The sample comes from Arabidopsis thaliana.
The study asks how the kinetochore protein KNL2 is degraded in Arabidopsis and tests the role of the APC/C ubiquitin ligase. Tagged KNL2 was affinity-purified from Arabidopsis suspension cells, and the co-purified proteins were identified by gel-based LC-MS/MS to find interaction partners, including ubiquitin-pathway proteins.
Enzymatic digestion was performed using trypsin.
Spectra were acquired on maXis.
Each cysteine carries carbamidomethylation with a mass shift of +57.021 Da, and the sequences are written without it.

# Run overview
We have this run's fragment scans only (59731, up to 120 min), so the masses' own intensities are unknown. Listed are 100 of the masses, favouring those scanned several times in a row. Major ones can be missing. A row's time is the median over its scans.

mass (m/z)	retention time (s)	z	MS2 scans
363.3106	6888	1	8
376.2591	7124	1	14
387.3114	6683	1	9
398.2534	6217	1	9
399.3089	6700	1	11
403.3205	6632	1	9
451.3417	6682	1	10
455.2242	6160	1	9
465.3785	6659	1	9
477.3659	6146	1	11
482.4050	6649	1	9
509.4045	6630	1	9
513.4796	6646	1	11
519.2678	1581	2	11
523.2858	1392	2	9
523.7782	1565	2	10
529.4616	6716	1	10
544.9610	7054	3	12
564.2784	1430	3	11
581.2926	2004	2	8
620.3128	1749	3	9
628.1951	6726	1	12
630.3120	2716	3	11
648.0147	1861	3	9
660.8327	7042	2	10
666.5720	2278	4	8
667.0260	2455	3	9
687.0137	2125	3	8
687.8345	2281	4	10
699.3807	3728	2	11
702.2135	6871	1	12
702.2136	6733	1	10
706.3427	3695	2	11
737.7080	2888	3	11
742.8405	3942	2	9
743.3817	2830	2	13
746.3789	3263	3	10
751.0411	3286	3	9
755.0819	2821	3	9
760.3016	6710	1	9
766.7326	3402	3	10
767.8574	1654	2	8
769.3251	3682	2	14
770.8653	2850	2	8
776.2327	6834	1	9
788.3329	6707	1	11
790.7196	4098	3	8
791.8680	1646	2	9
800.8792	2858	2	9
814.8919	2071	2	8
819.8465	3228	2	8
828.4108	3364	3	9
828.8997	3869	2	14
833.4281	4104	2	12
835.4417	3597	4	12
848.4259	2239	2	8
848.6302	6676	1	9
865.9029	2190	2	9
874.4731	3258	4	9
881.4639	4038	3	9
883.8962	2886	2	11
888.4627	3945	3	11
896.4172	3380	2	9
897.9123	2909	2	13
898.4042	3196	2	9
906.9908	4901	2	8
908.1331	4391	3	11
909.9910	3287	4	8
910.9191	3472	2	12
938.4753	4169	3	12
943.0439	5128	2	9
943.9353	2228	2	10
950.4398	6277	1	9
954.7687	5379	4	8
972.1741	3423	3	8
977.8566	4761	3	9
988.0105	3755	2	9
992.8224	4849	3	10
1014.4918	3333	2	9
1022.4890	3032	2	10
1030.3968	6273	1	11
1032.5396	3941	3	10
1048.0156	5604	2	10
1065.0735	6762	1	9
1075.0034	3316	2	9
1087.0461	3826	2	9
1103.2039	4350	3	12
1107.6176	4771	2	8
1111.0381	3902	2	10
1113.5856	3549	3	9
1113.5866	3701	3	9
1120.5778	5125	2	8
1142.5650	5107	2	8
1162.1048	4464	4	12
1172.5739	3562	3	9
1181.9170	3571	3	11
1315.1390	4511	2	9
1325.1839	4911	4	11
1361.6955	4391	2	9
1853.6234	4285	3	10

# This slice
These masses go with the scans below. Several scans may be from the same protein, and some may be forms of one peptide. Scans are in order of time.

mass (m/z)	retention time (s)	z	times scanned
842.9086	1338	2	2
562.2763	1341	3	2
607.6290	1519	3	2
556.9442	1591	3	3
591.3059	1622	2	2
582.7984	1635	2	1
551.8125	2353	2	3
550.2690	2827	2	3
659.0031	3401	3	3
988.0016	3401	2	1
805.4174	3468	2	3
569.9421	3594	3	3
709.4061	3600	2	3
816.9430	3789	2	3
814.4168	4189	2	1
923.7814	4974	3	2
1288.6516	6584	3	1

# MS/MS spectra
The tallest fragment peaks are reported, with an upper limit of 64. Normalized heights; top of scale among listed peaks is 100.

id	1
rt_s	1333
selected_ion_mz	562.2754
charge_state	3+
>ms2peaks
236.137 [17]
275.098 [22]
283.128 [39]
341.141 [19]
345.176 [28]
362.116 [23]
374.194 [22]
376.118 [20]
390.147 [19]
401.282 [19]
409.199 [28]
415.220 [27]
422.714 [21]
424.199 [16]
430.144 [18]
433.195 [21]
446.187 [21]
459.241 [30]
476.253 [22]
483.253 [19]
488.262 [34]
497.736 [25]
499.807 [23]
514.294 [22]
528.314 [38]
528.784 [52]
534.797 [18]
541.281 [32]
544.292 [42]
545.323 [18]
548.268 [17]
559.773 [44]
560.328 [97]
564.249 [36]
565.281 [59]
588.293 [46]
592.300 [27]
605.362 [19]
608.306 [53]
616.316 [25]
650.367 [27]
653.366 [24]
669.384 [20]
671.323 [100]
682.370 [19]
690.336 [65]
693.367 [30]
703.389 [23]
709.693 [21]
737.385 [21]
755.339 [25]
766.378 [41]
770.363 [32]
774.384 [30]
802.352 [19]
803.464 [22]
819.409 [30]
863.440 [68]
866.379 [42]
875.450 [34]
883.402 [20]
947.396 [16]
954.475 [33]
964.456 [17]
Suggested sequence: HHLAETIQM[Oxidation]GYGSPK
Confidence: 0.99
From: Tubulin--tyrosine ligase-like protein 12 SET-like domain-containing protein (C24_LOCUS6686, A0A5S9WV66)
Explained peaks: 345.176 b6++ | 415.220 int. LAET | 433.195 y8-H2O++ | 459.241 b4 | 588.293 b5 | 608.306 y6 | 671.323 b6-H2O | 755.339 y7 | 774.384 y14++ | 866.379 y8-NH3 | 883.402 y8

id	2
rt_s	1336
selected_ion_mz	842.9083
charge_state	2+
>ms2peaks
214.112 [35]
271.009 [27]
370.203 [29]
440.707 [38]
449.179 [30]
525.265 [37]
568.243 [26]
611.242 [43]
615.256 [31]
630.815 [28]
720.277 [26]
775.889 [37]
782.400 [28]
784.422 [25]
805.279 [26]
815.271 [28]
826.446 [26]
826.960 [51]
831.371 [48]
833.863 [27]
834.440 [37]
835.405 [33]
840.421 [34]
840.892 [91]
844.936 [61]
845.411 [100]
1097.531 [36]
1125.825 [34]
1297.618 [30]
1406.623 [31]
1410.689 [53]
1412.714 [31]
Suggested sequence: HHLAETIQM[Oxidation]GYGSPK
Confidence: 0.60
From: Tubulin--tyrosine ligase-like protein 12 SET-like domain-containing protein (C24_LOCUS6686, A0A5S9WV66), if the peptide is right
Explained peaks: 370.203 b3-H2O | 784.422 b7-H2O | 1097.531 y10 | 1297.618 b11 | 1410.689 y13

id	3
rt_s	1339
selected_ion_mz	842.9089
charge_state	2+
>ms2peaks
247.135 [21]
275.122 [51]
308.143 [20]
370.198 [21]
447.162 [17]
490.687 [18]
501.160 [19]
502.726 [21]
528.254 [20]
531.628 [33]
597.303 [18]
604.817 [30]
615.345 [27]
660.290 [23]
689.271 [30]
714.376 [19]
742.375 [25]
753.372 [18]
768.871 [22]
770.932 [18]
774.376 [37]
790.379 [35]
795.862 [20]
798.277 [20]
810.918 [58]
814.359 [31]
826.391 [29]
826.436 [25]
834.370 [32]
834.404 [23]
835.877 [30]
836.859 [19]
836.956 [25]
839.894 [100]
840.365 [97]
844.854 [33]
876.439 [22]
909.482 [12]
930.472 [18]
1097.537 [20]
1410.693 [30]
Suggested sequence: HHLAETIQM[Oxidation]GYGSPK
Confidence: 0.90
From: Tubulin--tyrosine ligase-like protein 12 SET-like domain-containing protein (C24_LOCUS6686, A0A5S9WV66)
Explained peaks: 247.135 a2 | 275.122 b2 | 370.198 b3-H2O | 742.375 y14-CH4SO++ | 774.376 y14++ | 834.404 parent-NH3++ | 930.472 b8 | 1097.537 y10 | 1410.693 y13

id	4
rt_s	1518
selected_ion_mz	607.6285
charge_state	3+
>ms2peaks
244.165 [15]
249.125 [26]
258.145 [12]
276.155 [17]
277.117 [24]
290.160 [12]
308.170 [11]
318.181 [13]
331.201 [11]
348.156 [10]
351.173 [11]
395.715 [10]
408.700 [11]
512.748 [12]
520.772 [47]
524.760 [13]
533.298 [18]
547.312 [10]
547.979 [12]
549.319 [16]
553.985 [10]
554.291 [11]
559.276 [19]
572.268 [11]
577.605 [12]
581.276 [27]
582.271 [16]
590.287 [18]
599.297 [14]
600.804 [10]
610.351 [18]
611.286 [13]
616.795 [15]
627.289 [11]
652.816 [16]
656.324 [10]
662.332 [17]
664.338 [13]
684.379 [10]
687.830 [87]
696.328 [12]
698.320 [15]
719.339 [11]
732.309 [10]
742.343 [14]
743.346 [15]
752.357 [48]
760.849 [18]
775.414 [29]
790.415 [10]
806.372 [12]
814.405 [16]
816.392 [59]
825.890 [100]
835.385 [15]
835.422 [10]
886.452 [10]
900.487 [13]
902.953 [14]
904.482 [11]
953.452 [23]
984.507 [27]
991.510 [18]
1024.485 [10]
Suggested sequence: AVFEAAAHAHPEMQSPK
Confidence: 0.99
From: a variant or close relative of Tubulin--tyrosine ligase-like protein 12 SET-like domain-containing protein (C24_LOCUS6686, A0A5S9WV66)
Explained peaks: 244.165 y2 | 249.125 int. FE-CO | 277.117 int. FE | 318.181 b3 | 331.201 y3 | 348.156 int. FEA | 408.700 y7++ | 512.748 y9++ | 572.268 y10-H2O++ | 581.276 y10++ | 616.795 y11++ | 687.830 y13++ | 719.339 y6 | 743.346 y14-H2O++ | 752.357 y14++ | 816.392 y7 | 825.890 y15++ | 953.452 y8 | 1024.485 y9

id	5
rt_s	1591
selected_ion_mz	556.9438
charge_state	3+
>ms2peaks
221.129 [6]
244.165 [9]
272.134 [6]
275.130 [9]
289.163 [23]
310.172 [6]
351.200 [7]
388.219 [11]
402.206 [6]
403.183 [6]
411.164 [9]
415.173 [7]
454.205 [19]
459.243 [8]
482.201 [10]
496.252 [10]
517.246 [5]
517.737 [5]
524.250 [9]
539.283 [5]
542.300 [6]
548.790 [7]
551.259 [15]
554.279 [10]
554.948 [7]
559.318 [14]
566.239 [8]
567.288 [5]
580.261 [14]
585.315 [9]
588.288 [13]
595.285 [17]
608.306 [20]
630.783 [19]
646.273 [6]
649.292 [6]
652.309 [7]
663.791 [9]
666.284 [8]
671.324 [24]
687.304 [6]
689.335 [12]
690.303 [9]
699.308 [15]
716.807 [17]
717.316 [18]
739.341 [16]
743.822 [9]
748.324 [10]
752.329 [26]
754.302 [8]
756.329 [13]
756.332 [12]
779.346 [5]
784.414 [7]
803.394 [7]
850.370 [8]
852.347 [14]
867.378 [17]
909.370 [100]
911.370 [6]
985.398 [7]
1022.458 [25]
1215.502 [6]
Against scan 1, this peptide measures about 15.99 Da lighter. Recurring here: that scan's b4, b5 and y6. Shifted by that mass: that scan's y7 to 739.341.
Suggested sequence: HHLAETIQMGYGSPK
Confidence: 0.99
From: Tubulin--tyrosine ligase-like protein 12 SET-like domain-containing protein (C24_LOCUS6686, A0A5S9WV66)
Explained peaks: 244.165 y2 | 388.219 y4 | 459.243 b4 | 551.259 parent-NH3+++ | 588.288 b5 | 608.306 y6 | 671.324 b6-H2O | 689.335 b6 | 739.341 y7 | 784.414 b7-H2O | 850.370 y8-NH3

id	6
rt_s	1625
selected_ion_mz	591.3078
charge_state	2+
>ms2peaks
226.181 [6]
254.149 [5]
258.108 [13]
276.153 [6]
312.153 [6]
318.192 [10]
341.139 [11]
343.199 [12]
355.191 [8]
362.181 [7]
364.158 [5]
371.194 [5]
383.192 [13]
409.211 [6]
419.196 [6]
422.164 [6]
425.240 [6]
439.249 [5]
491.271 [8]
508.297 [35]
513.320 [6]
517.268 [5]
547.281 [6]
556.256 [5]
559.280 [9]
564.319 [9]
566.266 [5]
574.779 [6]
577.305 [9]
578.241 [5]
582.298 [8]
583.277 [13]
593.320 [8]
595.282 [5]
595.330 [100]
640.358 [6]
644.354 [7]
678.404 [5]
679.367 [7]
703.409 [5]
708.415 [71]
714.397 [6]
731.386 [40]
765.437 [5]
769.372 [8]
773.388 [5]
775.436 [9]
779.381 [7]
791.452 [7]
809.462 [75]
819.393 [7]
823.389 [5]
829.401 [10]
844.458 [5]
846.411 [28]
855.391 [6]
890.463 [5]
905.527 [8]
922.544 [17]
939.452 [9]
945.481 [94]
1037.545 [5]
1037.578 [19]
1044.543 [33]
Suggested sequence: HVVDSMLQPR
Confidence: 0.99
From: Tubulin--tyrosine ligase-like protein 12 SET-like domain-containing protein (C24_LOCUS6686, A0A5S9WV66)
Explained peaks: 318.192 b3-H2O | 582.298 parent-H2O++ | 644.354 y5 | 731.386 y6 | 846.411 y7 | 945.481 y8 | 1044.543 y9
Further peaks fit a co-eluting peptide: AADLTISPVHR, 2+, precursor 590.33. Ions: 258.108 b3 | 371.194 b4 | 508.297 y4 | 595.330 y5 | 708.415 y6 | 809.462 y7 | 922.544 y8 | 1037.578 y9

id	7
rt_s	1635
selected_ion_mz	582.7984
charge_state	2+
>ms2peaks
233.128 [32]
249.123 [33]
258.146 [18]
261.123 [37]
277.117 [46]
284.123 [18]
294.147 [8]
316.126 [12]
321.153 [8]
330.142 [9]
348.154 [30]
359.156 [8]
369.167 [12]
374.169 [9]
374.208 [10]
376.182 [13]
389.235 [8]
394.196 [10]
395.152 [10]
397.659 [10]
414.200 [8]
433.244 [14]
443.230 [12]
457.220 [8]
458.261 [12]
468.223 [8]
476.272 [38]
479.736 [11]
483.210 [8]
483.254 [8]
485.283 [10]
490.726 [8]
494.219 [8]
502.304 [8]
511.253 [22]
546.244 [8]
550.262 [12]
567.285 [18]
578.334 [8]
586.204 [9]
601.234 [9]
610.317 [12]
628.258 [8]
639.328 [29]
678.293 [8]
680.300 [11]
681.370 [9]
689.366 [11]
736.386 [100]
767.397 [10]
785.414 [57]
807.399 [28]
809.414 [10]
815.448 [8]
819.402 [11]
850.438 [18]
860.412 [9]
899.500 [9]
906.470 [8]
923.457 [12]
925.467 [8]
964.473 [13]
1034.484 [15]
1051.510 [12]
Suggested sequence: LSNNPYSLEK
Confidence: 0.99
From: Tubulin--tyrosine ligase-like protein 12 SET-like domain-containing protein (C24_LOCUS6686, A0A5S9WV66)
Explained peaks: 258.146 y2-H2O | 316.126 int. SNN | 330.142 int. PYS-H2O | 348.154 int. PYS | 389.235 y3 | 458.261 y4-H2O | 476.272 y4 | 639.328 y5 | 736.386 y6 | 850.438 y7 | 964.473 y8 | 1034.484 y9-NH3 | 1051.510 y9

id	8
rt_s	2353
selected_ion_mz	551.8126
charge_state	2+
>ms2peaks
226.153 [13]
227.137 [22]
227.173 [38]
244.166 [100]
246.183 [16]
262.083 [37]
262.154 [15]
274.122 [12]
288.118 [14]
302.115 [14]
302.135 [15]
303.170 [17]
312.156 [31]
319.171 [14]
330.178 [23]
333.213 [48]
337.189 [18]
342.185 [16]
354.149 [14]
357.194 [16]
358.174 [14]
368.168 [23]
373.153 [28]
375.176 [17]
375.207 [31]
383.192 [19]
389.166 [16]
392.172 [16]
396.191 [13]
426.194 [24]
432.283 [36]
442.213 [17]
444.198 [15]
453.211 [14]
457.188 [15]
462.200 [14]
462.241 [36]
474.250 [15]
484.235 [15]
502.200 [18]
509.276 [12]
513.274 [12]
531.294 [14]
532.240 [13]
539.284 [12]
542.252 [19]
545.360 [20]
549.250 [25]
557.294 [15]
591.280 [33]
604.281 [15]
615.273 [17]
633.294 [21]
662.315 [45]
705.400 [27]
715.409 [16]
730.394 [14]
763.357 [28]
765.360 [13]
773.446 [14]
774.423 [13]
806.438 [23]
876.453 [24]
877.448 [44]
Suggested sequence: LLLTAESMPK
Confidence: 0.99
From: Tubulin--tyrosine ligase-like protein 12 SET-like domain-containing protein (C24_LOCUS6686, A0A5S9WV66)
Explained peaks: 226.153 y2-H2O | 227.137 y2-NH3 | 227.173 b2 | 244.166 y2 | 288.118 int. AES | 302.135 int. TAE | 357.194 y3-H2O | 358.174 y3-NH3 | 375.207 y3 | 389.166 int. TAES | 462.241 y4 | 591.280 y5 | 662.315 y6 | 763.357 y7 | 876.453 y8

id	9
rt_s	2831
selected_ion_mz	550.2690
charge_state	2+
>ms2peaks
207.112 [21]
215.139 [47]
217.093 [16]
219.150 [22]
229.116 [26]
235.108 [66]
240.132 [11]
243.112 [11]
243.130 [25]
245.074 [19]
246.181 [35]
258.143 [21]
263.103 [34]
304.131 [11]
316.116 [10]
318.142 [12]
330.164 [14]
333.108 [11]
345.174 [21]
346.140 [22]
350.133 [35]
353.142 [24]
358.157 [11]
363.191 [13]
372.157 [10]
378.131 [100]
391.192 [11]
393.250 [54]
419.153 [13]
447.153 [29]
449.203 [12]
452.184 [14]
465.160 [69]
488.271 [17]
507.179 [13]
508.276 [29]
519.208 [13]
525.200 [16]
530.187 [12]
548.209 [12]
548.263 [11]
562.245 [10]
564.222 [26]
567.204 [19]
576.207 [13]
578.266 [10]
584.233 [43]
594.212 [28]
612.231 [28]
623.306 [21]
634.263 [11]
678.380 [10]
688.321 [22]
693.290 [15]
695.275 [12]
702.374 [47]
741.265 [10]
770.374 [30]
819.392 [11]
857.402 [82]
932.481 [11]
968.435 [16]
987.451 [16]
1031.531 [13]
Suggested sequence: IESFDDFVK
Confidence: 0.99
From: Tubulin--tyrosine ligase-like protein 12 SET-like domain-containing protein (C24_LOCUS6686, A0A5S9WV66)
Explained peaks: 215.139 a2 | 243.130 b2 | 246.181 y2 | 330.164 b3 | 350.133 int. SFD | 378.131 int. FDD | 393.250 y3 | 465.160 int. SFDD | 508.276 y4 | 525.200 int. FDDF | 623.306 y5 | 770.374 y6 | 857.402 y7 | 968.435 y8-H2O

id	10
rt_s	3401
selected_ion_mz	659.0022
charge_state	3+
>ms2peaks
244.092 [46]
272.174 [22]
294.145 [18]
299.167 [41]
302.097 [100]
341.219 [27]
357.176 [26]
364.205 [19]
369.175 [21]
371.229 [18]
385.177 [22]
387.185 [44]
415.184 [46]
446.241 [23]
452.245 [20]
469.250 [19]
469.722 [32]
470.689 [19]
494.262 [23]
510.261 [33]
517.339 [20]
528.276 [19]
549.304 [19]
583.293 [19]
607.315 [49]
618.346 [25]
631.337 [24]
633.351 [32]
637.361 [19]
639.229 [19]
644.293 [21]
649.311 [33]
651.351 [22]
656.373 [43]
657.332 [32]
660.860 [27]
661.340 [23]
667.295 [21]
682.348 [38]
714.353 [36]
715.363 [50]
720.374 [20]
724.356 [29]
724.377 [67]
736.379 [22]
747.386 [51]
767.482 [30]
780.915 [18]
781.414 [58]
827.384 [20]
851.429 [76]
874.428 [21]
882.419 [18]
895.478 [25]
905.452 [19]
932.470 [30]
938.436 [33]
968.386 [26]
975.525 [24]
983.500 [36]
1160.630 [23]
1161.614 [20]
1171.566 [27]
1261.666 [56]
Suggested sequence: DADILWTSVQVDDELKK
Confidence: 0.90
From: Tubulin--tyrosine ligase-like protein 12 SET-like domain-containing protein (C24_LOCUS6686, A0A5S9WV66)
Explained peaks: 302.097 b3 | 371.229 int. ELK | 387.185 a4 | 415.184 b4 | 510.261 b5-H2O | 517.339 y4 | 528.276 b5 | 631.337 y11++ | 714.353 b6 | 715.363 y12-H2O++ | 724.377 y12++ | 747.386 y6 | 780.915 y13++ | 983.500 b9-H2O | 1160.630 y10 | 1261.666 y11

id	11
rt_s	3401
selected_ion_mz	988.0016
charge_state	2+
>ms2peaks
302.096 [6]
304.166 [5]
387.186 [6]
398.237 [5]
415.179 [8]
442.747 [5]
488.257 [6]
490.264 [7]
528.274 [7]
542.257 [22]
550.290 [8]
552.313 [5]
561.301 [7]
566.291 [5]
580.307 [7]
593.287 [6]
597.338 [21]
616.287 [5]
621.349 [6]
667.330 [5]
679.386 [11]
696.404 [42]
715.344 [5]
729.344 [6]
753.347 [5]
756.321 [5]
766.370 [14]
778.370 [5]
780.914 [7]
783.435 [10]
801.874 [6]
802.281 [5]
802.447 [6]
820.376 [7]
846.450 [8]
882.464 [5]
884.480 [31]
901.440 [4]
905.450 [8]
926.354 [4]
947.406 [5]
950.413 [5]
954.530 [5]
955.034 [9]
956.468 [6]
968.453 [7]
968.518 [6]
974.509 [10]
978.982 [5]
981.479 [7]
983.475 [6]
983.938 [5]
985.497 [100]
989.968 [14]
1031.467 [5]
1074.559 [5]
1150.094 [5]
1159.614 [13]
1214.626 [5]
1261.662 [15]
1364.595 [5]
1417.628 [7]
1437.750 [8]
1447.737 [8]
Same neutral mass as scan 10, in a different charge state and at about the same time. Recurring here: that scan's b3, b4, y11 and y13++.
Suggested sequence: DADILWTSVQVDDELKK
Confidence: 0.90
From: Tubulin--tyrosine ligase-like protein 12 SET-like domain-containing protein (C24_LOCUS6686, A0A5S9WV66)
Explained peaks: 302.096 b3 | 387.186 a4 | 415.179 b4 | 780.914 y13++ | 846.450 y7 | 974.509 y8 | 978.982 parent-H2O++ | 983.475 b9-H2O | 1261.662 y11 | 1447.737 y12

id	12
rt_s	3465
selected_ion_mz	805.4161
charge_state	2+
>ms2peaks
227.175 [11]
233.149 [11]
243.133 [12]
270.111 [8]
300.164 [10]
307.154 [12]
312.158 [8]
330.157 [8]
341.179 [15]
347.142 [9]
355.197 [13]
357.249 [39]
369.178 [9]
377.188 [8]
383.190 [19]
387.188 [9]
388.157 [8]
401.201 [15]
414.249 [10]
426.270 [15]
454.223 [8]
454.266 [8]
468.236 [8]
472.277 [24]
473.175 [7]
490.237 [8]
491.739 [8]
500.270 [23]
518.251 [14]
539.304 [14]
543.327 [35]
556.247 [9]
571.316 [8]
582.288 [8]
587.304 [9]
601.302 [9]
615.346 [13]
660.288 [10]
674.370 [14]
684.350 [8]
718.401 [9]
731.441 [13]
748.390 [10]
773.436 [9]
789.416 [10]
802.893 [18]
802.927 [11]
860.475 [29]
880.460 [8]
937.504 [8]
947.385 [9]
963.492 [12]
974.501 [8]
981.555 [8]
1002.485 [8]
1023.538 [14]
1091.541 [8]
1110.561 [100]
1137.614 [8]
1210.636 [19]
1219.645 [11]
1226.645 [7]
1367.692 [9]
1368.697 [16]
Suggested sequence: LESAVSYSVMWPIK
Confidence: 0.99
From: Tubulin--tyrosine ligase-like protein 12 SET-like domain-containing protein (C24_LOCUS6686, A0A5S9WV66)
Explained peaks: 243.133 b2 | 312.158 b3-H2O | 357.249 y3 | 383.190 b4-H2O | 387.188 int. ESAV | 401.201 b4 | 472.277 a5 | 500.270 b5 | 543.327 y4 | 587.304 b6 | 674.370 y5 | 684.350 y12++ | 773.436 y6 | 860.475 y7 | 1023.538 y8 | 1110.561 y9 | 1367.692 y12

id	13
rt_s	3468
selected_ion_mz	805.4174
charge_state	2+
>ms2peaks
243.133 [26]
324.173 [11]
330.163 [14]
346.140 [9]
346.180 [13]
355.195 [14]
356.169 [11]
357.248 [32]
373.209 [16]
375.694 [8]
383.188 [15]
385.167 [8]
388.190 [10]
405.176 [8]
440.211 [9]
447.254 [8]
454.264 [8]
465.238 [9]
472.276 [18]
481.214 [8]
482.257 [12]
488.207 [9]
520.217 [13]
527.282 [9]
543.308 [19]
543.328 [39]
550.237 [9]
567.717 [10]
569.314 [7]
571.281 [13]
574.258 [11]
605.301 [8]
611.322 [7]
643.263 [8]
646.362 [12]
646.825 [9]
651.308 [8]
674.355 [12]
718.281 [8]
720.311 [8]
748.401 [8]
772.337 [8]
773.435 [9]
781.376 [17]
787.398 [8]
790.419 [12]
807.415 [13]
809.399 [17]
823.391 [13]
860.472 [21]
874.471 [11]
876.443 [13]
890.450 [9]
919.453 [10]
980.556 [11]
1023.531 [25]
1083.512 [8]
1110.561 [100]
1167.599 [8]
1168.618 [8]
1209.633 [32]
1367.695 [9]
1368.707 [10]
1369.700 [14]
The same precursor as scan 12 and at about the same time. Recurring here: scan 12's b2, y3, y4, y6, y7, y8, y9 and y12.
Suggested sequence: LESAVSYSVMWPIK
Confidence: 0.99
From: Tubulin--tyrosine ligase-like protein 12 SET-like domain-containing protein (C24_LOCUS6686, A0A5S9WV66)
Explained peaks: 243.133 b2 | 330.163 b3 | 357.248 y3 | 383.188 b4-H2O | 482.257 b5-H2O | 543.328 y4 | 773.435 y6 | 860.472 y7 | 1023.531 y8 | 1110.561 y9 | 1209.633 y10 | 1367.695 y12 | 1368.707 y12 iso1 | 1369.700 y12 iso2

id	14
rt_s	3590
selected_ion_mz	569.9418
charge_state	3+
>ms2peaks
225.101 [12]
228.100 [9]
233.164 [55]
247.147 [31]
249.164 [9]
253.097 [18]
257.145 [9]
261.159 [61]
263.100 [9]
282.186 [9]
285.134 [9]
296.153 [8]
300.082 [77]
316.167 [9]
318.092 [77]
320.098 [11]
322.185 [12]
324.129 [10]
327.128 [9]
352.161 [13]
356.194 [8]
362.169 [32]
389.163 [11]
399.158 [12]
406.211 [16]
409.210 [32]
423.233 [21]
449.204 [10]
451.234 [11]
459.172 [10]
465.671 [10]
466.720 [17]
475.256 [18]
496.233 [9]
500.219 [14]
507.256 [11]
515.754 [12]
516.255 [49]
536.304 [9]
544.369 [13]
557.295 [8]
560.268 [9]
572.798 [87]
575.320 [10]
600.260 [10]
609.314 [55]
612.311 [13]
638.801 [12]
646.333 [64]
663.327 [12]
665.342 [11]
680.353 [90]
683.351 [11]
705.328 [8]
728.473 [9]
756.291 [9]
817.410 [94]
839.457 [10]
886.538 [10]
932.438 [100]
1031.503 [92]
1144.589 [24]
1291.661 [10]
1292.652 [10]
Suggested sequence: DSDVFLVDHAWTFR
Confidence: 0.99
From: Tubulin--tyrosine ligase-like protein 12 SET-like domain-containing protein (C24_LOCUS6686, A0A5S9WV66)
Explained peaks: 233.164 int. FL-CO | 261.159 int. FL | 296.153 y4-H2O++ | 300.082 b3-H2O | 318.092 b3 | 322.185 y2 | 324.129 int. DHA | 352.161 int. VDH | 362.169 int. DVF | 406.211 y3-NH3 | 409.210 y6++ | 423.233 y3 | 449.204 int. SDVF | 466.720 y7++ | 475.256 int. DVFL | 496.233 int. HAWT | 507.256 y8-H2O++ | 516.255 y8++ | 572.798 y9++ | 609.314 y4 | 646.333 y10++ | 663.327 y5-NH3 | 680.353 y5 | 817.410 y6 | 932.438 y7 | 1031.503 y8 | 1144.589 y9 | 1291.661 y10

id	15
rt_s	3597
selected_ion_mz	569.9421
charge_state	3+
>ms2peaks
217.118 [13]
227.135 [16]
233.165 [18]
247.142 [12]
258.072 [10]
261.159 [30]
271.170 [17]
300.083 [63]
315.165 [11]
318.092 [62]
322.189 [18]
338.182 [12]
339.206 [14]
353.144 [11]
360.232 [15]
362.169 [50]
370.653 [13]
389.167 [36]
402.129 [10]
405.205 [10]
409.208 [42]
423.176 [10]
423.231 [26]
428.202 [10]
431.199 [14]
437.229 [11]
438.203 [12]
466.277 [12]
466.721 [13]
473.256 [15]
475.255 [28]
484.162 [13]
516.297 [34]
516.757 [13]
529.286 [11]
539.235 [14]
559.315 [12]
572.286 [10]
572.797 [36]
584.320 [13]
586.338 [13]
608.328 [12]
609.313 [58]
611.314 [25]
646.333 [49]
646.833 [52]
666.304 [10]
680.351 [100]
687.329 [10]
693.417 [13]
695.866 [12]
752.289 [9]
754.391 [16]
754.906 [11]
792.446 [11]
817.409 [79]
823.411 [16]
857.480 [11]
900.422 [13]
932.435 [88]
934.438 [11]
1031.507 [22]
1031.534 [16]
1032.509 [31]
The same precursor as scan 14 and at about the same time. Shared peaks include scan 14's y5, y6, y6++, y7, y7++, y8, y9++ and y10++.
Suggested sequence: DSDVFLVDHAWTFR
Confidence: 0.99
From: Tubulin--tyrosine ligase-like protein 12 SET-like domain-containing protein (C24_LOCUS6686, A0A5S9WV66)
Explained peaks: 233.165 int. FL-CO | 247.142 int. VF | 261.159 int. FL | 300.083 b3-H2O | 318.092 b3 | 322.189 y2 | 362.169 int. DVF | 409.208 y6++ | 423.231 y3 | 466.721 y7++ | 475.255 int. DVFL | 572.797 y9++ | 609.313 y4 | 646.333 y10++ | 646.833 y10++ iso1 | 680.351 y5 | 695.866 y11++ | 817.409 y6 | 932.435 y7 | 1031.507 y8

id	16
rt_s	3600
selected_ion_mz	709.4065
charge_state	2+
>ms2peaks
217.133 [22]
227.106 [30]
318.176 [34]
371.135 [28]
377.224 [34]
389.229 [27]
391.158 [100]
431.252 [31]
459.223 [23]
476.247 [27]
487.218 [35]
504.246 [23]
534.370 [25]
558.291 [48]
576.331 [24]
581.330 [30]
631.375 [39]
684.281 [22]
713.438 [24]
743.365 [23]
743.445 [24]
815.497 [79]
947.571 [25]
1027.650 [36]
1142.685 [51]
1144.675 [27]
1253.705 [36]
Suggested sequence: FQDLVALSLIGNK
Confidence: 0.99
From: Tubulin--tyrosine ligase-like protein 12 SET-like domain-containing protein (C24_LOCUS6686, A0A5S9WV66)
Explained peaks: 318.176 y3 | 391.158 b3 | 476.247 a4 | 487.218 b4-NH3 | 504.246 b4 | 631.375 y6 | 815.497 y8 | 1027.650 y10 | 1142.685 y11

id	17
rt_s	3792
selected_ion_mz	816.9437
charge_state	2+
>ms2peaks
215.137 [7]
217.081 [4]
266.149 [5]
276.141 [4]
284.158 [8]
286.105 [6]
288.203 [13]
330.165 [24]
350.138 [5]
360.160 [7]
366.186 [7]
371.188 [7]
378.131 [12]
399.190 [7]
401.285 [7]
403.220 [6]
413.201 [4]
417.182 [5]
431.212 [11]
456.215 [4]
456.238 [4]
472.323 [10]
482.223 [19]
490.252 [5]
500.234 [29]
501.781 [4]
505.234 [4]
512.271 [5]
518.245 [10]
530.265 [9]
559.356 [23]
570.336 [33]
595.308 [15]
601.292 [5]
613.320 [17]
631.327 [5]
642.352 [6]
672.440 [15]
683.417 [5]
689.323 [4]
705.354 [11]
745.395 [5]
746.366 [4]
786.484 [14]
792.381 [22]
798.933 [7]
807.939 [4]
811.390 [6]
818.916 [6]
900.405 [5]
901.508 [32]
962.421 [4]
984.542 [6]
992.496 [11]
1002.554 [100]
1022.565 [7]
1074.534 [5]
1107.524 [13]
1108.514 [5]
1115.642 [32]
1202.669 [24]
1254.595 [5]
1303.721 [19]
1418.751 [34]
Suggested sequence: TIDTSITDNLSAIIR
Confidence: 0.99
From: Tubulin--tyrosine ligase-like protein 12 SET-like domain-containing protein (C24_LOCUS6686, A0A5S9WV66)
Explained peaks: 215.137 b2 | 217.081 int. DT | 288.203 y2 | 330.165 b3 | 401.285 y3 | 403.220 a4 | 413.201 b4-H2O | 431.212 b4 | 472.323 y4 | 490.252 a5 | 500.234 b5-H2O | 501.781 y9++ | 518.245 b5 | 559.356 y5 | 613.320 b6-H2O | 631.327 b6 | 672.440 y6 | 786.484 y7 | 807.939 parent-H2O++ | 901.508 y8 | 984.542 y9-H2O | 1002.554 y9 | 1074.534 b10 | 1115.642 y10 | 1202.669 y11 | 1303.721 y12 | 1418.751 y13

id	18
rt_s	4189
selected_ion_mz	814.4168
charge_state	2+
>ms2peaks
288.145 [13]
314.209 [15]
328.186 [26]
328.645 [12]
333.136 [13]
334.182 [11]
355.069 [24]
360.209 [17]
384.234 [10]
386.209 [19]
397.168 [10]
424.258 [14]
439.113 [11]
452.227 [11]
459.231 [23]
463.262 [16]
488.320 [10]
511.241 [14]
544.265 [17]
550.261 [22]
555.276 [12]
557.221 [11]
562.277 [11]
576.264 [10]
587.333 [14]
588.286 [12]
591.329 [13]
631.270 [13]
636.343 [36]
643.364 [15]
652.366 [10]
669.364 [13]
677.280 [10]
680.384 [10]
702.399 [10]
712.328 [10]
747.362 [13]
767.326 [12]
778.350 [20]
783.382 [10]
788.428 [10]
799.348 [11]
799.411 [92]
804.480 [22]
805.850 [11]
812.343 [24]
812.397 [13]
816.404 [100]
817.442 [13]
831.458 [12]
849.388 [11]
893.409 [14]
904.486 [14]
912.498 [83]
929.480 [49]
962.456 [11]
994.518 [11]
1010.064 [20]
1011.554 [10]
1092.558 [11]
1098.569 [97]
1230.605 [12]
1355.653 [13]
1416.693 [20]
Suggested sequence: VLDAMWLYALNYR
Confidence: 0.99
From: Tubulin--tyrosine ligase-like protein 12 SET-like domain-containing protein (C24_LOCUS6686, A0A5S9WV66)
Explained peaks: 328.186 b3 | 452.227 y3 | 636.343 y5 | 799.411 y6 | 912.498 y7 | 1098.569 y8

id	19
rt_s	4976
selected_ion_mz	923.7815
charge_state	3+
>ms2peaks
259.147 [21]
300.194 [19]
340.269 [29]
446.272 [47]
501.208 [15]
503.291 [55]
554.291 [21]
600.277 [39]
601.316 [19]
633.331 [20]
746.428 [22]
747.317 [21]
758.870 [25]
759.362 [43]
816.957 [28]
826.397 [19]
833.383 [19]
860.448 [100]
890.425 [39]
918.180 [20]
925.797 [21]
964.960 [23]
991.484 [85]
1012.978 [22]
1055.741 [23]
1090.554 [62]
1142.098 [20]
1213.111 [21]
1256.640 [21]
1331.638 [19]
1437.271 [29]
Suggested sequence: LADDEKLDETSLWYVMDELGSALR
Confidence: 0.90
From: Tubulin--tyrosine ligase-like protein 12 SET-like domain-containing protein (C24_LOCUS6686, A0A5S9WV66)
Explained peaks: 446.272 y4 | 503.291 y5 | 600.277 b11-H2O++ | 758.870 b13++ | 860.448 y8 | 991.484 y9 | 1012.978 b17++ | 1090.554 y10

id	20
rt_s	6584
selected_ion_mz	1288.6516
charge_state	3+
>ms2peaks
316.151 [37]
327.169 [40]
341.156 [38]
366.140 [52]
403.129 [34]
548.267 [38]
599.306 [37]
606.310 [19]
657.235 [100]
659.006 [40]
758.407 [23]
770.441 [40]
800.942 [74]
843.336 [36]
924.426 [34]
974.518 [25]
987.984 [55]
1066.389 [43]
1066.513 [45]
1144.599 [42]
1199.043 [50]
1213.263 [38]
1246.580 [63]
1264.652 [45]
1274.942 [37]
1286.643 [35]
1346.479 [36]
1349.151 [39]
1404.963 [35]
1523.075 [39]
Suggested sequence: unassigned

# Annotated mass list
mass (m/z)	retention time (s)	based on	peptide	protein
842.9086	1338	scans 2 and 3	HHLAETIQM[Oxidation]GYGSPK	Tubulin--tyrosine ligase-like protein 12 SET-like domain-containing protein (A0A5S9WV66)
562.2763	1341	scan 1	HHLAETIQM[Oxidation]GYGSPK	Tubulin--tyrosine ligase-like protein 12 SET-like domain-containing protein (A0A5S9WV66)
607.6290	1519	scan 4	AVFEAAAHAHPEMQSPK	a variant or close relative of Tubulin--tyrosine ligase-like protein 12 SET-like domain-containing protein (A0A5S9WV66)
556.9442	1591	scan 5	HHLAETIQMGYGSPK	Tubulin--tyrosine ligase-like protein 12 SET-like domain-containing protein (A0A5S9WV66)
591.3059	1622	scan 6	HVVDSMLQPR	Tubulin--tyrosine ligase-like protein 12 SET-like domain-containing protein (A0A5S9WV66)
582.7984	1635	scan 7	LSNNPYSLEK	Tubulin--tyrosine ligase-like protein 12 SET-like domain-containing protein (A0A5S9WV66)
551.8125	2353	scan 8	LLLTAESMPK	Tubulin--tyrosine ligase-like protein 12 SET-like domain-containing protein (A0A5S9WV66)
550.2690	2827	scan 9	IESFDDFVK	Tubulin--tyrosine ligase-like protein 12 SET-like domain-containing protein (A0A5S9WV66)
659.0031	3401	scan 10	DADILWTSVQVDDELKK	Tubulin--tyrosine ligase-like protein 12 SET-like domain-containing protein (A0A5S9WV66)
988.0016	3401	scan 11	DADILWTSVQVDDELKK	Tubulin--tyrosine ligase-like protein 12 SET-like domain-containing protein (A0A5S9WV66)
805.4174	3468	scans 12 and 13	LESAVSYSVMWPIK	Tubulin--tyrosine ligase-like protein 12 SET-like domain-containing protein (A0A5S9WV66)
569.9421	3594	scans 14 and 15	DSDVFLVDHAWTFR	Tubulin--tyrosine ligase-like protein 12 SET-like domain-containing protein (A0A5S9WV66)
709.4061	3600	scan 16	FQDLVALSLIGNK	Tubulin--tyrosine ligase-like protein 12 SET-like domain-containing protein (A0A5S9WV66)
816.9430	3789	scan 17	TIDTSITDNLSAIIR	Tubulin--tyrosine ligase-like protein 12 SET-like domain-containing protein (A0A5S9WV66)
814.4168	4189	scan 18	VLDAMWLYALNYR	Tubulin--tyrosine ligase-like protein 12 SET-like domain-containing protein (A0A5S9WV66)
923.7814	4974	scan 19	LADDEKLDETSLWYVMDELGSALR	Tubulin--tyrosine ligase-like protein 12 SET-like domain-containing protein (A0A5S9WV66)
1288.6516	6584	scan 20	not assigned	-

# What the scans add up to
- Scans 1, 3, 4, 5, 6, 7, 8, 9, 10, 11, 12, 13, 14, 15, 16, 17, 18 and 19: 13 peptides of Tubulin--tyrosine ligase-like protein 12 SET-like domain-containing protein (C24_LOCUS6686, A0A5S9WV66) or of its close relatives. Scan 2 may belong here too.